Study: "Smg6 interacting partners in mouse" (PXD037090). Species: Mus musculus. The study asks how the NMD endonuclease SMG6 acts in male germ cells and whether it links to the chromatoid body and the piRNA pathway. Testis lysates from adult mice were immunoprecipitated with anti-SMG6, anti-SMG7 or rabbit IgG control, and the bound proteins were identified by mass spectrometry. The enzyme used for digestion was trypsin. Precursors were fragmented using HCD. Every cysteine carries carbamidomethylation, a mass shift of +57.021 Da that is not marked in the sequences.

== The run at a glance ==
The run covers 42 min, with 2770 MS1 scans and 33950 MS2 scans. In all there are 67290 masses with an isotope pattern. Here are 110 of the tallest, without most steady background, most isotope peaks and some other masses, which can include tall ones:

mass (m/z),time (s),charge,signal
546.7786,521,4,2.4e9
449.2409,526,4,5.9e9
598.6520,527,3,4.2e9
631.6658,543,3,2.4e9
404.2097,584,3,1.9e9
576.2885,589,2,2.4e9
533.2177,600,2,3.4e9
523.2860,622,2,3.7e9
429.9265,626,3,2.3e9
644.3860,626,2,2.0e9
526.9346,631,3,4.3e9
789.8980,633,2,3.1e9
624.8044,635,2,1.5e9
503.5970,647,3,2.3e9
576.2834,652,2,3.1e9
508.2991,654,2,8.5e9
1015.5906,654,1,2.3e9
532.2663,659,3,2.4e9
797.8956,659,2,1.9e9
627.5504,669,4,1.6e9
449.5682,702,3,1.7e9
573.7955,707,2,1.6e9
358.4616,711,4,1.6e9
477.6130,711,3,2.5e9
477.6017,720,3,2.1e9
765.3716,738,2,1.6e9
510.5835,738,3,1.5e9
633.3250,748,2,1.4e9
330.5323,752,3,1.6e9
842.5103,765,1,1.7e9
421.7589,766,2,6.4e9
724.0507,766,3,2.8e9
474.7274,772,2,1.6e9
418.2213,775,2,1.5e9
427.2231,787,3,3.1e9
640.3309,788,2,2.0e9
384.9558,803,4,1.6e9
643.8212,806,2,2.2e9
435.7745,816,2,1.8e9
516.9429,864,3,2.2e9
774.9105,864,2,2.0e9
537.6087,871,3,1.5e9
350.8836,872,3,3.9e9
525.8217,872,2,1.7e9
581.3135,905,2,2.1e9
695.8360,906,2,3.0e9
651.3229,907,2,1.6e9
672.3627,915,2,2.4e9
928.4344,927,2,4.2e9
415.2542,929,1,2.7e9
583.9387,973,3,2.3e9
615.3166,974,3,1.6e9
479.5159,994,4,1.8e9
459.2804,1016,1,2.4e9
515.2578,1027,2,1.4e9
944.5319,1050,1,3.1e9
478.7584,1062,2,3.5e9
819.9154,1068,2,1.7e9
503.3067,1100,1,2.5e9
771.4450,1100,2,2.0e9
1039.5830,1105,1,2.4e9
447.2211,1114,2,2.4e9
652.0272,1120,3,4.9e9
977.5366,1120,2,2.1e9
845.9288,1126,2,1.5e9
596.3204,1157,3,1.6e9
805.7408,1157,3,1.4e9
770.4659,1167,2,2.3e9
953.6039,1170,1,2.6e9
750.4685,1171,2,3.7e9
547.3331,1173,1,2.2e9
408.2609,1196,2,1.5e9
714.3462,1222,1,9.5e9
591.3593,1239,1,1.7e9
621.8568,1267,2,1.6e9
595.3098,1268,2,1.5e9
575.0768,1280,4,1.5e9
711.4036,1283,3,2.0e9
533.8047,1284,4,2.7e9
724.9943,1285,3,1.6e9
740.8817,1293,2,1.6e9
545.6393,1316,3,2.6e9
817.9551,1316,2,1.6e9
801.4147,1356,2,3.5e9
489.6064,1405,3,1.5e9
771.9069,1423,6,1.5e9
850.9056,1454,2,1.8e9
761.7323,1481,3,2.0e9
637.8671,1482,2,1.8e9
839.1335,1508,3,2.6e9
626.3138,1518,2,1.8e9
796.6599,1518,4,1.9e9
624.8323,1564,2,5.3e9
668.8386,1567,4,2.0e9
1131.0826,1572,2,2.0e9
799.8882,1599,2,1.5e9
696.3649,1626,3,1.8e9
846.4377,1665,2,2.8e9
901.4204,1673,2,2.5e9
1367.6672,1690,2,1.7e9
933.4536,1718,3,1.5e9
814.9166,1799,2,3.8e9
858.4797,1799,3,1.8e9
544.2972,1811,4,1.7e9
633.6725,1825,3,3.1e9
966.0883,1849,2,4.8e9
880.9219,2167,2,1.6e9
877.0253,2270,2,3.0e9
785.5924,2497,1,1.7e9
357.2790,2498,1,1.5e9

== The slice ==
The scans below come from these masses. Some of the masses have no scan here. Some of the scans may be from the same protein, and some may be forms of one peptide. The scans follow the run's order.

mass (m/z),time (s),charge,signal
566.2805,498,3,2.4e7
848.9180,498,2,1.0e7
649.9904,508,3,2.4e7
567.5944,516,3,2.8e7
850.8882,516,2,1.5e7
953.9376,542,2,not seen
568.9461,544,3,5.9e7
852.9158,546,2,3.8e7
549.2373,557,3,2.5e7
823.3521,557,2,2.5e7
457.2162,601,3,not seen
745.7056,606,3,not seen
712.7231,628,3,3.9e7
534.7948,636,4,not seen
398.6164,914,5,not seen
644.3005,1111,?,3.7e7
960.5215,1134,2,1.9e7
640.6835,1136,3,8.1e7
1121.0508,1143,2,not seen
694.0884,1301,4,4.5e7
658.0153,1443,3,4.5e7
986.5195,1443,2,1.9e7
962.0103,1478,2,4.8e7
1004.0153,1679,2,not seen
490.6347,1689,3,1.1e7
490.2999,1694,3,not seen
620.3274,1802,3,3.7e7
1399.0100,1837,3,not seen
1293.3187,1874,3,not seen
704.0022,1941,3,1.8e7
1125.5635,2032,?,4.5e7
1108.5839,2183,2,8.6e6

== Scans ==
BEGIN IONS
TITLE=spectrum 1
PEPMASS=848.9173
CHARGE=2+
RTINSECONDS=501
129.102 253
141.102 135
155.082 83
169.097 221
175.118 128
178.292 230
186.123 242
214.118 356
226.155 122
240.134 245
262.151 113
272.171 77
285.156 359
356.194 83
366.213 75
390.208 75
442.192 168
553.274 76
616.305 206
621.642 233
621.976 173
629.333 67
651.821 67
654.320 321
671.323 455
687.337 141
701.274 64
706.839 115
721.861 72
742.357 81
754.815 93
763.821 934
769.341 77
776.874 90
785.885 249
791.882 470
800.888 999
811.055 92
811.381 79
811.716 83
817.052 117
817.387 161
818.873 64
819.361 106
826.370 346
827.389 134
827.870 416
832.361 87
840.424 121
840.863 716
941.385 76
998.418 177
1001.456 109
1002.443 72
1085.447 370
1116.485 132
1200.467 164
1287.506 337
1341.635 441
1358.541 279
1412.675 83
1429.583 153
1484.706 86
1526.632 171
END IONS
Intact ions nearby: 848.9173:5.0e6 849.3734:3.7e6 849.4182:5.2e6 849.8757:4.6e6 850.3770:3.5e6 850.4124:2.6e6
Candidate: NVAAPKDNEESQAAPR - high
From: Tudor domain-containing protein 3 (Tdrd3, Q91W18)
Fragment matches:
y1: 175.118
a2: 186.123
b2: 214.118
int(AAP): 240.134
y2: 272.171
b3: 285.156
b4: 356.194
y6: 629.333
y12^2: 671.323
y13^2: 706.839
y14^2: 742.357
y15^2: 791.882
y9: 1001.456
y10: 1116.485
y12: 1341.635
y13: 1412.675

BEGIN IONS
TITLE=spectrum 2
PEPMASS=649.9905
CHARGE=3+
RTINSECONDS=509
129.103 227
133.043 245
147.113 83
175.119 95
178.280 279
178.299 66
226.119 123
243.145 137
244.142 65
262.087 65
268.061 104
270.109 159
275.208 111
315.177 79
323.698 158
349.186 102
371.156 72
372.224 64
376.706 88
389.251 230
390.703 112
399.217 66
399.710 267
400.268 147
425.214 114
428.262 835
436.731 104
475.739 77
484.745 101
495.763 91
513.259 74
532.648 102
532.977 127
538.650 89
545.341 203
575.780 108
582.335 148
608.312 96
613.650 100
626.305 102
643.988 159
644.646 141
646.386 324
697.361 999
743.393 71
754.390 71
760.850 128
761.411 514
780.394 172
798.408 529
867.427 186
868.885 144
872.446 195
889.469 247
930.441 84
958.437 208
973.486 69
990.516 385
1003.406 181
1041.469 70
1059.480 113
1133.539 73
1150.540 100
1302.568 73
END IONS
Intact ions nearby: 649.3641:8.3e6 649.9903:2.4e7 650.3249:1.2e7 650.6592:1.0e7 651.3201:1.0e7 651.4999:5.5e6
Candidate: SRALPGDTCTQDTGVNKK - high
From: Synaptonemal complex protein 2 (Sycp2, Q9CUU3)
Fragment matches:
y1-H2O: 129.103
imm. C(cam): 133.043
y1: 147.113
int(NK): 243.145
b2: 244.142
int(TC): 262.087
int(PGD): 270.109
y2: 275.208
b3: 315.177
y6^2: 323.698
b7^2: 349.186
int(PGDT): 371.156
y3-NH3: 372.224
y3: 389.251
b8-H2O^2: 390.703
b8^2: 399.710
a4: 400.268
b4: 428.262
y8-NH3^2: 436.731
y9^2: 495.763
y5: 545.341
y10^2: 575.780
b6: 582.335
y11^2: 626.305
precursor-H2O^3: 643.988
y6: 646.386
b7: 697.361
y7-H2O: 743.393
y14^2: 760.850
y7: 761.411
b8-H2O: 780.394
b8: 798.408
y8-NH3: 872.446
y8: 889.469
a9: 930.441
b9: 958.437
y9-NH3: 973.486
y9: 990.516
b10-H2O: 1041.469
b10: 1059.480
y10-NH3: 1133.539
y10: 1150.540
b12: 1302.568

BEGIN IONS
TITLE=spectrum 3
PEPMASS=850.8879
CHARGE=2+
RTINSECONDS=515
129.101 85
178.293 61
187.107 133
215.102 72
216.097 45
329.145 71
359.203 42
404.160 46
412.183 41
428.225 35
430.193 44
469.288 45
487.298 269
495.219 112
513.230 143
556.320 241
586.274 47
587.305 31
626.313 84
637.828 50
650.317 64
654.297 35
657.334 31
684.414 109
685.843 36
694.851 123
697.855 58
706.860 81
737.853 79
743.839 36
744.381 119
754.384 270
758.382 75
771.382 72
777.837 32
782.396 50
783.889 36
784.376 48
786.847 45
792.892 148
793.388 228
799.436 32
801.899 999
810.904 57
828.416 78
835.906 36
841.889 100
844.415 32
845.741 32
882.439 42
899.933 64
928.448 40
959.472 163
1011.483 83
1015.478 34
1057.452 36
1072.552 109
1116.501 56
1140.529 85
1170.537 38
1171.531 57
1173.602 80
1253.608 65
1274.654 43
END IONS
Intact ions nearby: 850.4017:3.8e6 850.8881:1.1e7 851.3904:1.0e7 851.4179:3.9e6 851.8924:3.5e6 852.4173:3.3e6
Candidate: DVNTTICDKS(+79.97)PSRK - fairly high
From: Synaptonemal complex protein 2 (Sycp2, Q9CUU3)
Fragment matches:
y1-H2O: 129.101
a2: 187.107
b2: 215.102
int(NT): 216.097
b3: 329.145
int(CDK): 404.160
b4-H2O: 412.183
b4: 430.193
y4-H2O: 469.288
y4: 487.298
b5-H2O: 513.230
y5-H3PO4: 556.320
y10-H3PO4^2: 587.305
b6-H2O: 626.313
y11-H3PO4^2: 637.828
y5: 654.297
y6-H3PO4: 684.414
y12-H3PO4^2: 694.851
y12^2: 743.839
y13-H3PO4^2: 744.381
b13^2: 777.837
y6: 782.396
y13-H2O^2: 784.376
y7-H3PO4: 799.436
precursor-H3PO4^2: 801.899
precursor-H2O^2: 841.889
y8-H3PO4: 959.472
y8: 1057.452
y9-H3PO4: 1072.552
b10-H3PO4: 1116.501
y9: 1170.537
y10-H3PO4: 1173.602
y11-H3PO4: 1274.654

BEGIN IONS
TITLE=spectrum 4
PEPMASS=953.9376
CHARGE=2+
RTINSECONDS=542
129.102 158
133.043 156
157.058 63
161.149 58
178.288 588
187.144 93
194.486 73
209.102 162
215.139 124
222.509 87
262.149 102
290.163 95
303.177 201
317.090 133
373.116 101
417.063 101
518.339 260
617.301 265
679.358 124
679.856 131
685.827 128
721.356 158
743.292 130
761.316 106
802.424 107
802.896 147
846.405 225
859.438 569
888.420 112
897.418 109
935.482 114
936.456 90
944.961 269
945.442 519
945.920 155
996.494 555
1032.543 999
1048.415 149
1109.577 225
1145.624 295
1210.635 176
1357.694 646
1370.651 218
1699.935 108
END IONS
Candidate: MGYNACTLHGGKGQEQR - high
From: Probable ATP-dependent RNA helicase DDX23 (Ddx23, D3Z0M9)
Fragment matches:
imm. C(cam): 133.043
y2: 303.177
y5: 617.301
y12^2: 685.827
y13^2: 721.356
y7: 802.424
y8: 859.438
y16^2: 888.420
y9: 996.494
b9: 1048.415
y10: 1109.577
y11: 1210.635
y12: 1370.651

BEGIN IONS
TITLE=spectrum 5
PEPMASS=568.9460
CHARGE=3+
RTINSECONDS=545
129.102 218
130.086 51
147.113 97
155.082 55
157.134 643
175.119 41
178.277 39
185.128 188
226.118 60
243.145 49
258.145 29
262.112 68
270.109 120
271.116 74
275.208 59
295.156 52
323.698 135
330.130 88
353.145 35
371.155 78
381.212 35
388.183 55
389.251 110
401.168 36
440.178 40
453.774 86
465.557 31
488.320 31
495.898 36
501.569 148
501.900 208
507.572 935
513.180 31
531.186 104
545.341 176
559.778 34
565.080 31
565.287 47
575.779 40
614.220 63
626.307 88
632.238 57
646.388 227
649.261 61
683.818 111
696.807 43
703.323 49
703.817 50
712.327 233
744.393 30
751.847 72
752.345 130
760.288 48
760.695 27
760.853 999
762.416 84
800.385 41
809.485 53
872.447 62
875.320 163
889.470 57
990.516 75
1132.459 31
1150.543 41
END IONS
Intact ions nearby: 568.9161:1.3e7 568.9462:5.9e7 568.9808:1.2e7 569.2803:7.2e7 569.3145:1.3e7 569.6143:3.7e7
Compared with scan 2, this peptide measures about 243.13 Da lighter. Recurring here: that scan's y6, y6^2, y8, y9, y10, y10^2, y11^2 and y14^2. Shifted by that mass: that scan's b4 to 185.128 (b2 here).
Candidate: ALPGDTCTQDTGVNKK - high
From: Synaptonemal complex protein 2 (Sycp2, Q9CUU3)
Fragment matches:
y1-H2O: 129.102
y1-NH3: 130.086
y1: 147.113
int(PG): 155.082
a2: 157.134
b2: 185.128
int(NK): 243.145
int(TGV): 258.145
int(PGD): 270.109
y2: 275.208
y6^2: 323.698
int(PGDT): 371.155
y7^2: 381.212
y3: 389.251
y4: 488.320
y14^3: 507.572
int(PGDTC): 531.186
y5: 545.341
y10^2: 575.779
y11^2: 626.307
int(PGDTCT): 632.238
y6: 646.388
y12^2: 683.818
y13-H2O^2: 703.323
y13-NH3^2: 703.817
y13^2: 712.327
y7-NH3: 744.393
y14-H2O^2: 751.847
y14-NH3^2: 752.345
y14^2: 760.853
y8-NH3: 872.447
y8: 889.470
y9: 990.516
y10: 1150.543

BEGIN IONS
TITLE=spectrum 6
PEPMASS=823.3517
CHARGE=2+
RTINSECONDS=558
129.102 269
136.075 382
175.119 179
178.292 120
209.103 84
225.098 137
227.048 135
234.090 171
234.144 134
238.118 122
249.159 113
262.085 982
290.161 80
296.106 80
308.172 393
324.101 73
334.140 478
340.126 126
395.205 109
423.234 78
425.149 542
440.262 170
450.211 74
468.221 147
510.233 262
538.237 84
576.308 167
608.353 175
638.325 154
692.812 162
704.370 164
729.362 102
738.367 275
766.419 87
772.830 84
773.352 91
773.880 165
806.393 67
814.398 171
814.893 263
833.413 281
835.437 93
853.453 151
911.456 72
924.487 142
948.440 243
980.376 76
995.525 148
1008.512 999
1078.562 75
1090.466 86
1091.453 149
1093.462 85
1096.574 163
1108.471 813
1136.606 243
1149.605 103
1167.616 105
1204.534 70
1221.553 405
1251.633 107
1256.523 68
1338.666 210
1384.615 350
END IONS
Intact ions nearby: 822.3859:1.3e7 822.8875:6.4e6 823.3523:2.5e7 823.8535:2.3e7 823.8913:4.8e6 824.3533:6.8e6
Candidate: TCYICDEQGRESK - high
From: Protein AF-10 (Mllt10, O54826)
Fragment matches:
y1-H2O: 129.102
imm. Y: 136.075
a2: 234.090
y2: 234.144
b2: 262.085
int(CY-CO): 296.106
int(CY): 324.101
b3: 425.149
b4: 538.237
y5: 576.308
y11^2: 692.812
y6: 704.370
y12^2: 772.830
y7: 833.413
y8: 948.440
y9-H2O: 1090.466
y9-NH3: 1091.453
y9: 1108.471
y10-NH3: 1204.534
y10: 1221.553
y11: 1384.615

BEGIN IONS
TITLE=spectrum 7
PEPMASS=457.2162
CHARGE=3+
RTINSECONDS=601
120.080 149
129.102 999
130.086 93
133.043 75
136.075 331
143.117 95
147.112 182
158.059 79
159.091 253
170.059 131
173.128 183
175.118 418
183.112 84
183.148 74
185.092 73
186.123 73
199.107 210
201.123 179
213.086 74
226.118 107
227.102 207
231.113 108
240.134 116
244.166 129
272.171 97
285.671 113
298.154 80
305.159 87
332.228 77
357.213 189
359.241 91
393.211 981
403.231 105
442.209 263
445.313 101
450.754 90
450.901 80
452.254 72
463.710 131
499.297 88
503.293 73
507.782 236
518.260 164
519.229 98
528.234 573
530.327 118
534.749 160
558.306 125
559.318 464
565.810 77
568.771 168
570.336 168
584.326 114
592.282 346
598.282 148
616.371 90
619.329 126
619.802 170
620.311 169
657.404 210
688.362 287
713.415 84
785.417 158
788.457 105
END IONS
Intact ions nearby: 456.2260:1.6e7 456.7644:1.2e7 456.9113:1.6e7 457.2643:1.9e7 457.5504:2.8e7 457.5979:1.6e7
Candidate: WKEMADRYDR - fairly high
Fragment matches:
imm. Y: 136.075
imm. W: 159.091
y1: 175.118
b2-NH3: 298.154
y4^2: 305.159
y7^2: 463.710
y8-H2O^2: 519.229
y8^2: 528.234
y9^2: 592.282

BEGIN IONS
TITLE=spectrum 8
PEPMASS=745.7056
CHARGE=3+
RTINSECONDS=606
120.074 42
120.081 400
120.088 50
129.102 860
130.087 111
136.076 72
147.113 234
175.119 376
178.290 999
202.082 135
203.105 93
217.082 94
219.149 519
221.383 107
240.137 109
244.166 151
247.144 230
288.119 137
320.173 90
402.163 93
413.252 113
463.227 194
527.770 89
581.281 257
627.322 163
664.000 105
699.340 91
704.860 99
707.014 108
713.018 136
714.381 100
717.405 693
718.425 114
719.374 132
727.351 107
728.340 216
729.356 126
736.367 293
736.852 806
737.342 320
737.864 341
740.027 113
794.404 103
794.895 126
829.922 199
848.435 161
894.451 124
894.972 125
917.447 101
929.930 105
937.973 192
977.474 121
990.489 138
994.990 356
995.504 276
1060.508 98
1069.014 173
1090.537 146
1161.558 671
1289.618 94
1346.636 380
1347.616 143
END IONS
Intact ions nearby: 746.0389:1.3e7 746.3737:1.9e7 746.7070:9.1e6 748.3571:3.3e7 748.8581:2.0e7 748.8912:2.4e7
Candidate: VFNSEALKGQPSEEQKNSSR - high
From: Synaptonemal complex protein 2 (Sycp2, Q9CUU3)
Fragment matches:
imm. F: 120.081
y1: 175.119
a2: 219.149
b2: 247.144
int(SEA): 288.119
int(NSEA): 402.163
y4: 463.227
y10^2: 581.281
y6: 719.374
y13-NH3^2: 729.356
y13^2: 737.864
precursor-NH3^3: 740.027
y14^2: 794.404
y15^2: 829.922
y7: 848.435
y16^2: 894.451
y17^2: 937.973
y8: 977.474
y18^2: 994.990
y10: 1161.558
y11: 1289.618
y12: 1346.636

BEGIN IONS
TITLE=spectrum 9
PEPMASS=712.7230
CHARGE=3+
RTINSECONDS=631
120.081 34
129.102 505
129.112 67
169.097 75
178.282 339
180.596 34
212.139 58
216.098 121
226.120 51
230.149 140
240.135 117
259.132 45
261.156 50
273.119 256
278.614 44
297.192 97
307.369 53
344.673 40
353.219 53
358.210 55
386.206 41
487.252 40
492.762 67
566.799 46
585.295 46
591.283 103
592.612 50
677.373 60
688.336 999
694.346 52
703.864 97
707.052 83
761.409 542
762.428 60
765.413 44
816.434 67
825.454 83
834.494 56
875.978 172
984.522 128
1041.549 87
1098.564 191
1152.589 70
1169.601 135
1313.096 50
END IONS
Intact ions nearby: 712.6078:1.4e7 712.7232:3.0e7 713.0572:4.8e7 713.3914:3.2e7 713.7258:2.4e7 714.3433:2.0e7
Candidate: TNGLTKPAALAGGPAKPGGTGGSR - high
From: Cullin-4A (Cul4a, Q3TCH7)
Fragment matches:
imm. R: 129.112
int(PA): 169.097
int(TK-H2O): 212.139
b2: 216.098
int(GPA): 226.120
int(TK): 230.149
int(PAA): 240.135
b3: 273.119
int(KPA): 297.192
y8^2: 344.673
int(PAAL): 353.219
a4: 358.210
b4: 386.206
b5: 487.252
y11^2: 492.762
y14^2: 585.295
y7: 591.283
y16^2: 677.373
y8: 688.336
precursor-NH3^3: 707.052
y18^2: 761.409
b8-H2O: 765.413
y9: 816.434
y19^2: 825.454
y20^2: 875.978
y11: 984.522
y12: 1041.549
y13: 1098.564
y14-NH3: 1152.589
y14: 1169.601

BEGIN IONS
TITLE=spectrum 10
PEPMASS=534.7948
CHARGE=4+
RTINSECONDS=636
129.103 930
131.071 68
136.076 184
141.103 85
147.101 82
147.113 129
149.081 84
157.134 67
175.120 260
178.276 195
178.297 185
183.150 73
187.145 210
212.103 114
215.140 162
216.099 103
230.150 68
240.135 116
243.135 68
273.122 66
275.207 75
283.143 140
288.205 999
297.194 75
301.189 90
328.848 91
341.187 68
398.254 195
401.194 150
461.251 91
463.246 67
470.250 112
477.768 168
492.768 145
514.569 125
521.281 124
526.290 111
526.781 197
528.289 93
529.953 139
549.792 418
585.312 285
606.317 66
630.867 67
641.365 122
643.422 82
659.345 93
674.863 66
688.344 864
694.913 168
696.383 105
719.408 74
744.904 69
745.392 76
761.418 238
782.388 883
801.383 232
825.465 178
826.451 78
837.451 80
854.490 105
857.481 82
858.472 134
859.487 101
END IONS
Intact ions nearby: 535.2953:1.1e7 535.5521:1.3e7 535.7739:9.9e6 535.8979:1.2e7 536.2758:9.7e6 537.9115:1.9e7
The same neutral mass as scan 9, in a different charge state and at about the same time. The peaks in common include scan 9's b2, b3, y8, y11^2, y18^2 and y19^2.
Candidate: TNGLTKPAALAGGPAKPGGTGGSR - fairly high
From: Cullin-4A (Cul4a, Q3TCH7)
Fragment matches:
y1: 175.120
int(GGP): 212.103
b2: 216.099
int(PAA): 240.135
b3: 273.122
int(AGGP): 283.143
int(KPA): 297.194
y11^3: 328.848
y11^2: 492.768
y12^2: 521.281
y13^2: 549.792
y14^2: 585.312
y8: 688.344
y18^2: 761.418
y19^2: 825.465
b9-NH3: 837.451
b9: 854.490

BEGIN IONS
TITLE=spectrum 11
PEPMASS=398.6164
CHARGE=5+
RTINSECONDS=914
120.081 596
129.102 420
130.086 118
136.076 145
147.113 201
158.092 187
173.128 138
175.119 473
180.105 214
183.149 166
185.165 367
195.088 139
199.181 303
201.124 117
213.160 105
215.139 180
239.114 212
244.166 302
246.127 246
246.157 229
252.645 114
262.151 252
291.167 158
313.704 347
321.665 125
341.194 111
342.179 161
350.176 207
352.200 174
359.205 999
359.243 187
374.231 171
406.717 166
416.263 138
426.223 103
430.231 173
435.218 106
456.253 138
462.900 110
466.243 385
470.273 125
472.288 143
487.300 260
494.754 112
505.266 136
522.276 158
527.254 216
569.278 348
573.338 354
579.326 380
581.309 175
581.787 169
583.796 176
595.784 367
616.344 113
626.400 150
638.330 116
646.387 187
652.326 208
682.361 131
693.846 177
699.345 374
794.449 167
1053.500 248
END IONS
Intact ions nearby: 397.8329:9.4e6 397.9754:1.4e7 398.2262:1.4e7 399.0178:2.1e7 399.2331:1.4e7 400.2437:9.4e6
Candidate: ISDLHRESIDHLTIPSR - high
From: Isoleucine--tRNA ligase, cytoplasmic (Iars1, Q8BU30)
Fragment matches:
y1-NH3: 158.092
a2: 173.128
y1: 175.119
y3^2: 180.105
b2: 201.124
y2: 262.151
y3-H2O: 341.194
y3-NH3: 342.179
int(HLT): 352.200
y3: 359.205
b7^2: 426.223
b11^3: 435.218
y4: 472.288
int(DLHR): 522.276
y5: 573.338
b10^2: 583.796
b11^2: 652.326

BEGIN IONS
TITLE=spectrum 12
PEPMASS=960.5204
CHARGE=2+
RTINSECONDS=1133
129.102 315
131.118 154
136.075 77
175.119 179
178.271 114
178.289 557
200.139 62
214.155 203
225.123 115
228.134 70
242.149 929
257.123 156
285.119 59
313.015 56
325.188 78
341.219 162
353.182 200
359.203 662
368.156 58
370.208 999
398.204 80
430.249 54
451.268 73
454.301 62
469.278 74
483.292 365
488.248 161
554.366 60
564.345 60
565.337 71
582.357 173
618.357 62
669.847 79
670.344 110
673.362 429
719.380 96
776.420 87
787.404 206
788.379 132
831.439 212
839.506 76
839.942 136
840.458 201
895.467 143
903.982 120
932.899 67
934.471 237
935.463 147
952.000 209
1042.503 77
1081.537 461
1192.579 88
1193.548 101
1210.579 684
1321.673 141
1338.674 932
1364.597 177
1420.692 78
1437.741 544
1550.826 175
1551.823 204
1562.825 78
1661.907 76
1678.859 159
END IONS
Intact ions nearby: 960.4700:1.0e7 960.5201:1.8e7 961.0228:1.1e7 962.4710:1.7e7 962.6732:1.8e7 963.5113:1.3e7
Candidate: IQQLVKEFFNGKEPSR - high
From: Endoplasmic reticulum chaperone BiP (Hspa5, P20029)
Fragment matches:
y1: 175.119
a2: 214.155
b2-NH3: 225.123
b2: 242.149
int(QQ): 257.123
int(QLV): 341.219
b3-NH3: 353.182
y3: 359.203
b3: 370.208
int(QQLV): 469.278
b4: 483.292
y4: 488.248
a5: 554.366
b5-H2O: 564.345
b5-NH3: 565.337
b5: 582.357
y11^2: 669.847
y11^2 iso1: 670.344
y6: 673.362
y12^2: 719.380
y7: 787.404
y14-NH3^2: 831.439
b7: 839.506
y14^2: 839.942
y15-NH3^2: 895.467
y15^2: 903.982
y8: 934.471
precursor-NH3^2: 952.000
y9: 1081.537
y10-H2O: 1192.579
y10-NH3: 1193.548
y10: 1210.579
y11: 1338.674
y12: 1437.741
y13: 1550.826
y13 iso1: 1551.823

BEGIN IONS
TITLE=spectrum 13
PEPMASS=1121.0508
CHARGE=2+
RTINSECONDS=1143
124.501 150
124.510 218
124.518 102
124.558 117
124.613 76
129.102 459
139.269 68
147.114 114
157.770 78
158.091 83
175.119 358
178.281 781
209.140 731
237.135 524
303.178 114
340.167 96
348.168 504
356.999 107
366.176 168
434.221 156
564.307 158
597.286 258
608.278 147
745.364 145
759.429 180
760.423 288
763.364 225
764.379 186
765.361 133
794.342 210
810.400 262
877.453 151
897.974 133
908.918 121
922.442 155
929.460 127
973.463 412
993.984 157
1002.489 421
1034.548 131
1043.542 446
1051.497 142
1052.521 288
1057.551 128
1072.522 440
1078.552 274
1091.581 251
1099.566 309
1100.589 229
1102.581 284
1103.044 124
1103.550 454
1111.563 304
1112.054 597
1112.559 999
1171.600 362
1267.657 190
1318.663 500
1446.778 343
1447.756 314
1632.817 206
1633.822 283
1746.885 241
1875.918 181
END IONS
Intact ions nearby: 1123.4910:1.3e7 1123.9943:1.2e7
Candidate: HVEQNGEKFVVYNVYMAGR as its M+1 isotope - high
From: Sorting nexin-27 (Snx27, Q3UHD6)
Fragment matches:
y1-NH3: 158.091
y1: 175.119
a2: 209.140
b2: 237.135
y3: 303.178
b3-H2O: 348.168
b3: 366.176
y4: 434.221
y5: 597.286
b5: 608.278
b13-NH3^2: 764.379
b7: 794.342
y7: 810.400
b8: 922.442
y16-NH3^2: 929.460
y8: 973.463
y17-NH3^2: 993.984
y17^2: 1002.489
b9-H2O: 1051.497
y9: 1072.522
precursor-H2O^2: 1111.563
precursor-NH3^2: 1112.054
precursor-NH3^2 iso1: 1112.559
y10: 1171.600
b11: 1267.657
y11: 1318.663
y12: 1446.778
y14: 1632.817
y14 iso1: 1633.822
y15: 1746.885

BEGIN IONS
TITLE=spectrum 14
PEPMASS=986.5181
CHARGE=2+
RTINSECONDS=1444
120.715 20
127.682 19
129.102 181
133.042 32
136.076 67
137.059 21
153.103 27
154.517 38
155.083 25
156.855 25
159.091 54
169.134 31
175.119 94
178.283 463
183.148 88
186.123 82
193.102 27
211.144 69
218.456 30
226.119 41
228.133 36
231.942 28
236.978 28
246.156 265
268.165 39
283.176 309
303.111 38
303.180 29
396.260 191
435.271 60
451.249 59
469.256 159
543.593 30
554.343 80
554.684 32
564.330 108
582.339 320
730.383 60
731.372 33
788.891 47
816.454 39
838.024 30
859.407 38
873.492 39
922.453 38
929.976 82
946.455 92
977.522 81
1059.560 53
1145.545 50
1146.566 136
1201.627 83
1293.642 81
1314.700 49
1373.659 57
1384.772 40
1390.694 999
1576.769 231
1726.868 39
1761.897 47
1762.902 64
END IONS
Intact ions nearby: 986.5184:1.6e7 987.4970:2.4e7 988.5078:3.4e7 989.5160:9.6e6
Candidate: LPGKWPFSLSEQQLDAR - high
From: Sorting nexin-27 (Snx27, Q3UHD6)
Fragment matches:
int(PG): 155.083
imm. W: 159.091
y1: 175.119
a2: 183.148
int(GK): 186.123
b2: 211.144
y2: 246.156
b3: 268.165
int(PGK): 283.176
b4: 396.260
int(PGKW): 469.256
a5: 554.343
b5-H2O: 564.330
b5: 582.339
y6: 730.383
y13^2: 788.891
y16^2: 929.976
y8: 946.455
y10: 1146.566
y11: 1293.642
y12-NH3: 1373.659
y12: 1390.694
y13: 1576.769
b15: 1726.868
y15: 1761.897
y15 iso1: 1762.902

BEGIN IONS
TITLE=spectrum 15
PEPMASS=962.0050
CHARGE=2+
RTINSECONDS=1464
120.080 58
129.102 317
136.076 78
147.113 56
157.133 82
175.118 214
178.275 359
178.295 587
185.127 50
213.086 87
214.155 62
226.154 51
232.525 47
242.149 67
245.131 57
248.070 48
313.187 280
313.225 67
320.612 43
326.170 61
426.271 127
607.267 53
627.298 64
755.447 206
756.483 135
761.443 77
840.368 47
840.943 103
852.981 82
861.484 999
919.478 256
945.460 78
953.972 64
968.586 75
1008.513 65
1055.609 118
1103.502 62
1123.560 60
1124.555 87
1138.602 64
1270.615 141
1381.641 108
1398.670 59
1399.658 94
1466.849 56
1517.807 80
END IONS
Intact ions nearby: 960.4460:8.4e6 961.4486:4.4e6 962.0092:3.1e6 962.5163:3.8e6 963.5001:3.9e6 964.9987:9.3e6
Candidate: ALQLVQFDCSPELFKK - high
From: E3 SUMO-protein ligase PIAS4 (Pias4, Q9JM05)
Fragment matches:
imm. F: 120.080
y1-H2O: 129.102
y1: 147.113
a2: 157.133
b2: 185.127
b3: 313.187
b4: 426.271
y10-NH3^2: 627.298
y6: 761.443
y8: 1008.513
y9: 1123.560
y10: 1270.615
y11-NH3: 1381.641
y11: 1398.670

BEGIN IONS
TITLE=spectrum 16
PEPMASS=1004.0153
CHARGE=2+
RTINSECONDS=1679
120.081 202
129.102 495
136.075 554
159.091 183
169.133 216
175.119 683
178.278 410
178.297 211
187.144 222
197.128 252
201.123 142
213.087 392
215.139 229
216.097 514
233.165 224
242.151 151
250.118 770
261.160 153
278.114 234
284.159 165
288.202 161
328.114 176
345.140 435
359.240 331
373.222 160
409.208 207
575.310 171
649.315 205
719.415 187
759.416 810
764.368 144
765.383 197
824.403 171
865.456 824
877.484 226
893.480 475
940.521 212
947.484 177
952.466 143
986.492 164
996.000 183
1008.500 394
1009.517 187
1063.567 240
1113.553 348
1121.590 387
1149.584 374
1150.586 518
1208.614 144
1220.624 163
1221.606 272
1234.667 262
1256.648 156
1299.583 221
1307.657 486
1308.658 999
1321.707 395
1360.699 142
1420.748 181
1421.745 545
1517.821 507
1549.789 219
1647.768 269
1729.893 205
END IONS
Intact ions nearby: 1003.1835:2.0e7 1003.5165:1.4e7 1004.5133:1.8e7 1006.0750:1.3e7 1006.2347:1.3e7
Candidate: NYPDPVSIIDKYGADALR - high
From: Isoleucine--tRNA ligase, cytoplasmic (Iars1, Q8BU30)
Fragment matches:
imm. Y: 136.075
y1: 175.119
a2: 250.118
b2: 278.114
int(PVS): 284.159
y2: 288.202
y3: 359.240
int(PDPV): 409.208
y14^2: 759.416
y7: 765.383
y16^2: 865.456
y8: 893.480
y9: 1008.500
y10: 1121.590
y11: 1234.667
y12: 1321.707
y14: 1517.821
y16: 1729.893
Probably co-isolated: SQELQISAGFQELSLAER, 2+, precursor 1003.52. Ions: b2 216.097, b3 345.140, y5 575.310, y10 1149.584, y11 1220.624, y12 1307.657

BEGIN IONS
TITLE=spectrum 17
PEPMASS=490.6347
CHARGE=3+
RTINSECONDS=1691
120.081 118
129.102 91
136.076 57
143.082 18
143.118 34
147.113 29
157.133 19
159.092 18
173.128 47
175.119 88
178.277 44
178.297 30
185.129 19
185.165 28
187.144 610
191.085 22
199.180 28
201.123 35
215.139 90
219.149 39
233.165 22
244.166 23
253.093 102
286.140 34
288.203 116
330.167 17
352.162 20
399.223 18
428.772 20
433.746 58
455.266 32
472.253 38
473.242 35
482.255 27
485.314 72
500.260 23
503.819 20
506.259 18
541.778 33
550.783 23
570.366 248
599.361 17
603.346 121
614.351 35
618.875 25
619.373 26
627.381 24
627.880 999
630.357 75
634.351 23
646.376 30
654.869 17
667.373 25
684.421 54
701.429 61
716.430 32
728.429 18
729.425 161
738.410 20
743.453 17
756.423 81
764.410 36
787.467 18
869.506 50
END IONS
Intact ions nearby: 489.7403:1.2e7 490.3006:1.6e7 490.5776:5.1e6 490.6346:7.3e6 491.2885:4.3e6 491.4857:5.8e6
Candidate: TIDGILLLIGRER as its M+1 isotope - high
From: Cullin-4A (Cul4a, Q3TCH7)
Fragment matches:
y1: 175.119
a2: 187.144
b2: 215.139
int(IDG): 286.140
b3: 330.167
int(IDGI): 399.223
y7^2: 428.772
y8^2: 485.314
y4-NH3: 500.260
y10^2: 570.366
y11-H2O^2: 618.875
y11-H2O^2 iso1: 619.373
y11^2: 627.880
y12^2: 684.421
y6: 743.453

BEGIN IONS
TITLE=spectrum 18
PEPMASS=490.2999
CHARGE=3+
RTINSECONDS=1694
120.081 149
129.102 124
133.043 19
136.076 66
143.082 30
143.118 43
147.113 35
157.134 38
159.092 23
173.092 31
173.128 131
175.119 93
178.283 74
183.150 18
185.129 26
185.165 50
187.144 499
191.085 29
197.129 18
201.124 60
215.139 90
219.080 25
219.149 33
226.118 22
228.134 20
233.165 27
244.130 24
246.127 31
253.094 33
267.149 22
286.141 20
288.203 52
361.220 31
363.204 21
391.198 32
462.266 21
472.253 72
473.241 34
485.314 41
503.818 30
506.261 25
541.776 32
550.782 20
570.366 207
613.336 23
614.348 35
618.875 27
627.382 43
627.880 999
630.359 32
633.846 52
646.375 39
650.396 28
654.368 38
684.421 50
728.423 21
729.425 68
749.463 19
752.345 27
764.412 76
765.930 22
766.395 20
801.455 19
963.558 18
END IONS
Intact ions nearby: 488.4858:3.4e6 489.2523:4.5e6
Candidate: TIDGILLLIGRER - high
From: Cullin-4A (Cul4a, Q3TCH7)
Fragment matches:
y1: 175.119
a2: 187.144
b2-H2O: 197.129
b2: 215.139
int(IDG): 286.141
y8^2: 485.314
y10^2: 570.366
y5-NH3: 613.336
y11-H2O^2: 618.875
y11^2: 627.880
y12^2: 684.421

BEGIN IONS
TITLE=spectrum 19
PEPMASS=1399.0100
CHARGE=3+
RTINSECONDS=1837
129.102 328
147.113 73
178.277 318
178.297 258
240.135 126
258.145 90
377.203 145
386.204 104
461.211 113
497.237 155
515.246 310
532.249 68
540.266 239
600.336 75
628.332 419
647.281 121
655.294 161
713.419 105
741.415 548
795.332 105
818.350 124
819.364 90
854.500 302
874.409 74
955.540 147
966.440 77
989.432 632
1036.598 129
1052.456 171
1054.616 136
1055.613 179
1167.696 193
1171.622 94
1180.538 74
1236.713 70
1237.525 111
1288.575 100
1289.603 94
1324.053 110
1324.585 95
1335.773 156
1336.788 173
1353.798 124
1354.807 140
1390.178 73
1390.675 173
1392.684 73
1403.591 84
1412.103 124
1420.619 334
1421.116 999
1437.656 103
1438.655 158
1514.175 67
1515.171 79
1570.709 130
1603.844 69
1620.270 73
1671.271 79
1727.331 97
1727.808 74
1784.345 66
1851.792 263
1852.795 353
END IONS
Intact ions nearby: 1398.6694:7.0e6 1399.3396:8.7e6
Candidate: AGEKELILTVLSVPPHEADNLDPSDDSLGQSFYDYTEK as its M+2 isotope - low; else AGEKELILTVLSVPPHEADN(+0.98)LDPSDDSLGQSFYDYTEK as its M+1 isotope - low
The 1 Da shift has two readings: isotope or deamidation.
From: Sorting nexin-27 (Snx27, Q3UHD6)
Fragment matches for the first candidate:
y1-H2O: 129.102
y1: 147.113
y2-H2O: 258.145
y3: 377.203
b4: 386.204
int(PPHE): 461.211
b5-H2O: 497.237
b5: 515.246
int(PPHEA): 532.249
y4: 540.266
a6: 600.336
b6: 628.332
int(PPHEAD): 647.281
y5: 655.294
a7: 713.419
b7: 741.415
y6: 818.350
b8: 854.500
b9: 955.540
b10-H2O: 1036.598
y8: 1052.456
b10: 1054.616
b10 iso1: 1055.613
b11: 1167.696
b22^2: 1171.622
b12-H2O: 1236.713
b13: 1353.798
b13 iso1: 1354.807
y25-NH3^2: 1412.103
y25^2: 1420.619
y25^2 iso1: 1421.116
y12: 1437.656
y12 iso1: 1438.655
y16: 1851.792
y16 iso1: 1852.795

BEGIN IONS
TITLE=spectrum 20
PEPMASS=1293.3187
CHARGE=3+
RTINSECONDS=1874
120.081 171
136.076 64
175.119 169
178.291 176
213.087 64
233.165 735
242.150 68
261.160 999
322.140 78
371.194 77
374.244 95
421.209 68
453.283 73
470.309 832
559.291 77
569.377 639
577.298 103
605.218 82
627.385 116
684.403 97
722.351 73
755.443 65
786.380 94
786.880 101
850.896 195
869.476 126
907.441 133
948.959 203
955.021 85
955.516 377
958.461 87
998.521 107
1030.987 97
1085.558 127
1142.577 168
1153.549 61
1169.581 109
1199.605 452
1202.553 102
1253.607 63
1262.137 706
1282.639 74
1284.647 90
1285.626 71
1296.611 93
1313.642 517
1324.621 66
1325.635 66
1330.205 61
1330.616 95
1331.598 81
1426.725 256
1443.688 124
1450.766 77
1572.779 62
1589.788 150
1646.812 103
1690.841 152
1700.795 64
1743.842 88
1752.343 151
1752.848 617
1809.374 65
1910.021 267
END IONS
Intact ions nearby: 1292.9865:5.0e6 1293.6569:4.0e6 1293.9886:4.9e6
Candidate: FLIPDYN(+0.98)DEIRQAQLQELTYLNGGSENADVPVVR - very low; else FLIPDYNDEIRQAQLQELTYLNGGSENADVPVVR as its M+1 isotope - very low; else FLIPDYNDEIRQAQLQ(+0.98)ELTYLNGGSENADVPVVR - very low; else FLIPDYNDEIRQ(+0.98)AQLQELTYLNGGSENADVPVVR - very low
From: KH domain-containing, RNA-binding, signal transduction-associated protein 3 (Khdrbs3, Q9R226), if the peptide is right
Fragment matches for the first candidate:
imm. F: 120.081
imm. Y: 136.076
y1: 175.119
int(PD): 213.087
a2: 233.165
int(QL): 242.150
b2: 261.160
int(LQE): 371.194
b3: 374.244
b4-H2O: 453.283
y4: 470.309
y5: 569.377
y6: 684.403
y7: 755.443
y15-NH3^2: 786.880
y8: 869.476
y9: 998.521
y10: 1085.558
y11: 1142.577
y12: 1199.605
y13-NH3: 1296.611
y13: 1313.642
y14: 1426.725
y15-NH3: 1572.779
y15: 1589.788
y29^2: 1646.812
y16: 1690.841
y31-H2O^2: 1743.842
y31^2: 1752.848
y32^2: 1809.374

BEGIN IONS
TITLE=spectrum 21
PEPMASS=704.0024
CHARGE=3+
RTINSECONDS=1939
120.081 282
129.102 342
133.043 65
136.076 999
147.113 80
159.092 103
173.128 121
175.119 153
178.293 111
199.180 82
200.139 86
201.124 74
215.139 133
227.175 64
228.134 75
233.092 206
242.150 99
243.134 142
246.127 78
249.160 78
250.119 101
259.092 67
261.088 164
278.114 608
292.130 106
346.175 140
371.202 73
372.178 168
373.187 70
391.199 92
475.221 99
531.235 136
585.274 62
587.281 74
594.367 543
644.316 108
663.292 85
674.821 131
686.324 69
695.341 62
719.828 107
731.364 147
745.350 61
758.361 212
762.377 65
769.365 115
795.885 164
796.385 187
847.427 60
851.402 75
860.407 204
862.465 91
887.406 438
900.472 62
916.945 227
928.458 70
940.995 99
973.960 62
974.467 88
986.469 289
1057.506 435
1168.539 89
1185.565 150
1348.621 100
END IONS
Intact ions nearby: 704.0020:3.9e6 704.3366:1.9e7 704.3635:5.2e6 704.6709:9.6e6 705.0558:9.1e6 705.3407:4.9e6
Candidate: YNLEELYQAVENLCSHK - high
From: Cullin-4A (Cul4a, Q3TCH7) (or a close relative)
Fragment matches:
y1-H2O: 129.102
imm. C(cam): 133.043
imm. Y: 136.076
y1: 147.113
int(NL-CO): 200.139
int(LE-CO): 215.139
int(NL): 228.134
int(LE): 243.134
a2: 250.119
int(EE): 259.092
b2-NH3: 261.088
b2: 278.114
int(YQ): 292.130
y3: 371.202
int(LEE): 372.178
b3-H2O: 373.187
b3: 391.199
y4: 531.235
y5: 644.316
y11^2: 674.821
y12^2: 731.364
b6-NH3: 745.350
y6: 758.361
b6: 762.377
y13^2: 795.885
y13^2 iso1: 796.385
y14-H2O^2: 851.402
y14^2: 860.407
y7: 887.406
y15^2: 916.945
y16^2: 973.960
y16^2 iso1: 974.467
y8: 986.469
y9: 1057.506
y10-NH3: 1168.539
y10: 1185.565
y11: 1348.621

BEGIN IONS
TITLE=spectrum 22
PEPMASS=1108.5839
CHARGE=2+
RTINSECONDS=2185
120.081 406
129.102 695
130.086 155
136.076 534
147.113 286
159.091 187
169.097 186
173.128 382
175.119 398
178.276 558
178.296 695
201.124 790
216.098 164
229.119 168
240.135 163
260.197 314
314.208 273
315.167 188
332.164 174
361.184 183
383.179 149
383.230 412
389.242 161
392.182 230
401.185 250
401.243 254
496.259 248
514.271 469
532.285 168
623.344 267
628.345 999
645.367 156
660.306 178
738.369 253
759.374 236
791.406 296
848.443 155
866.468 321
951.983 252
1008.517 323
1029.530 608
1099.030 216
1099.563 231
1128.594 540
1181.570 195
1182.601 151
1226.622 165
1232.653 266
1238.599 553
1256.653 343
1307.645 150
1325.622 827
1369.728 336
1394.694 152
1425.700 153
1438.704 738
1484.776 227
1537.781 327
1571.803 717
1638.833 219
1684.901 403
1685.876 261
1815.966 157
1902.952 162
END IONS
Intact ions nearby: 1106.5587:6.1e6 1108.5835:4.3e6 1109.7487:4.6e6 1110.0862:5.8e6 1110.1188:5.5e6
Candidate: SLLSMLSDLQVYKDSFELK - high
From: Cullin-4A (Cul4a, Q3TCH7)
Fragment matches:
imm. F: 120.081
y1-H2O: 129.102
y1-NH3: 130.086
imm. Y: 136.076
y1: 147.113
a2: 173.128
b2: 201.124
y2: 260.197
b3: 314.208
int(LSM): 332.164
b4-H2O: 383.230
y3: 389.242
b4: 401.243
b5-H2O: 514.271
b5: 532.285
y5: 623.344
b6: 645.367
y6: 738.369
y7-H2O: 848.443
y7: 866.468
y16^2: 951.983
y17^2: 1008.517
y8: 1029.530
precursor-H2O^2: 1099.563
y9: 1128.594
y10: 1256.653
y11: 1369.728
y12: 1484.776
y13: 1571.803
y14: 1684.901
y16: 1902.952
Probably co-isolated: DLYANTVLSGGTTMYPGIADR, 2+, precursor 1108.04. Ions: y1 175.119, b2 229.119, y3 361.184, b3 392.182, y6 628.345, y7 791.406, y11 1181.570, y13 1325.622, y14 1438.704, y15 1537.781

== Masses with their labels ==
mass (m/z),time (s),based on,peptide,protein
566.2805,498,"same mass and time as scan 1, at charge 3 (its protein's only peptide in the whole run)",NVAAPKDNEESQAAPR,Tdrd3 (rests on one peptide)
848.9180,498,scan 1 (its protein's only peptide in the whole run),NVAAPKDNEESQAAPR,Tdrd3 (rests on one peptide)
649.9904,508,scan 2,SRALPGDTCTQDTGVNKK,Sycp2
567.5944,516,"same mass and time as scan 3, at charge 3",DVNTTICDKS(+79.97)PSRK,Sycp2
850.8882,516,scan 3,DVNTTICDKS(+79.97)PSRK,Sycp2
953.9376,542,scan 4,MGYNACTLHGGKGQEQR,Ddx23
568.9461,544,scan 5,ALPGDTCTQDTGVNKK,Sycp2
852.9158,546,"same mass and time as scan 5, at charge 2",ALPGDTCTQDTGVNKK,Sycp2
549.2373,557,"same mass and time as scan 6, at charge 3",TCYICDEQGRESK,Mllt10
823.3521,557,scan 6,TCYICDEQGRESK,Mllt10
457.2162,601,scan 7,WKEMADRYDR,-
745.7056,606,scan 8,VFNSEALKGQPSEEQKNSSR,Sycp2
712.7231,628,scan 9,TNGLTKPAALAGGPAKPGGTGGSR,Cul4a
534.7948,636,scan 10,TNGLTKPAALAGGPAKPGGTGGSR,Cul4a
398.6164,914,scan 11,ISDLHRESIDHLTIPSR,Iars1
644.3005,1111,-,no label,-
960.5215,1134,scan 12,IQQLVKEFFNGKEPSR,Hspa5
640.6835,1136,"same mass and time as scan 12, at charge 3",IQQLVKEFFNGKEPSR,Hspa5
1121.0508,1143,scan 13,HVEQNGEKFVVYNVYMAGR as its M+1 isotope,Snx27
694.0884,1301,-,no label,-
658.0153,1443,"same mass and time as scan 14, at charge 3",LPGKWPFSLSEQQLDAR,Snx27
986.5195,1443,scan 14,LPGKWPFSLSEQQLDAR,Snx27
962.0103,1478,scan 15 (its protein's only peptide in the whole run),ALQLVQFDCSPELFKK,Pias4 (rests on one peptide)
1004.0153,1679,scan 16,NYPDPVSIIDKYGADALR,Iars1
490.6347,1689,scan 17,TIDGILLLIGRER as its M+1 isotope,Cul4a
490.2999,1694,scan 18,TIDGILLLIGRER,Cul4a
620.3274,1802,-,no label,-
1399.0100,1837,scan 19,AGEKELILTVLSVPPHEADNLDPSDDSLGQSFYDYTEK as its M+2 isotope (uncertain),Snx27
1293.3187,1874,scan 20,FLIPDYN(+0.98)DEIRQAQLQELTYLNGGSENADVPVVR (only a guess),"Khdrbs3, if the peptide is right"
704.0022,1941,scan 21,YNLEELYQAVENLCSHK,Cul4a (or a close relative)
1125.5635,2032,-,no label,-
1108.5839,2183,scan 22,SLLSMLSDLQVYKDSFELK,Cul4a

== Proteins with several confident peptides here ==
- Scans 2, 3, 5 and 8: 4 peptides of Synaptonemal complex protein 2 (Sycp2, Q9CUU3). These scans cover residues 621-638, 732-745 and 1049-1068 of its 1500 residues.
- Scans 9, 10, 17, 18, 21 and 22: 4 peptides of Cullin-4A (Cul4a, Q3TCH7). These scans cover residues 18-41, 81-97, 192-204 and 216-234 of its 759 residues. 1 of the peptides could also come from a close relative.
- Scans 11 and 16: 2 peptides of Isoleucine--tRNA ligase, cytoplasmic (Iars1, Q8BU30). These scans cover residues 495-511 and 607-624 of its 1262 residues.
- Scans 13, 14 and 19: 3 peptides of Sorting nexin-27 (Snx27, Q3UHD6). These scans cover residues 121-158, 170-188 and 217-233 of its 539 residues.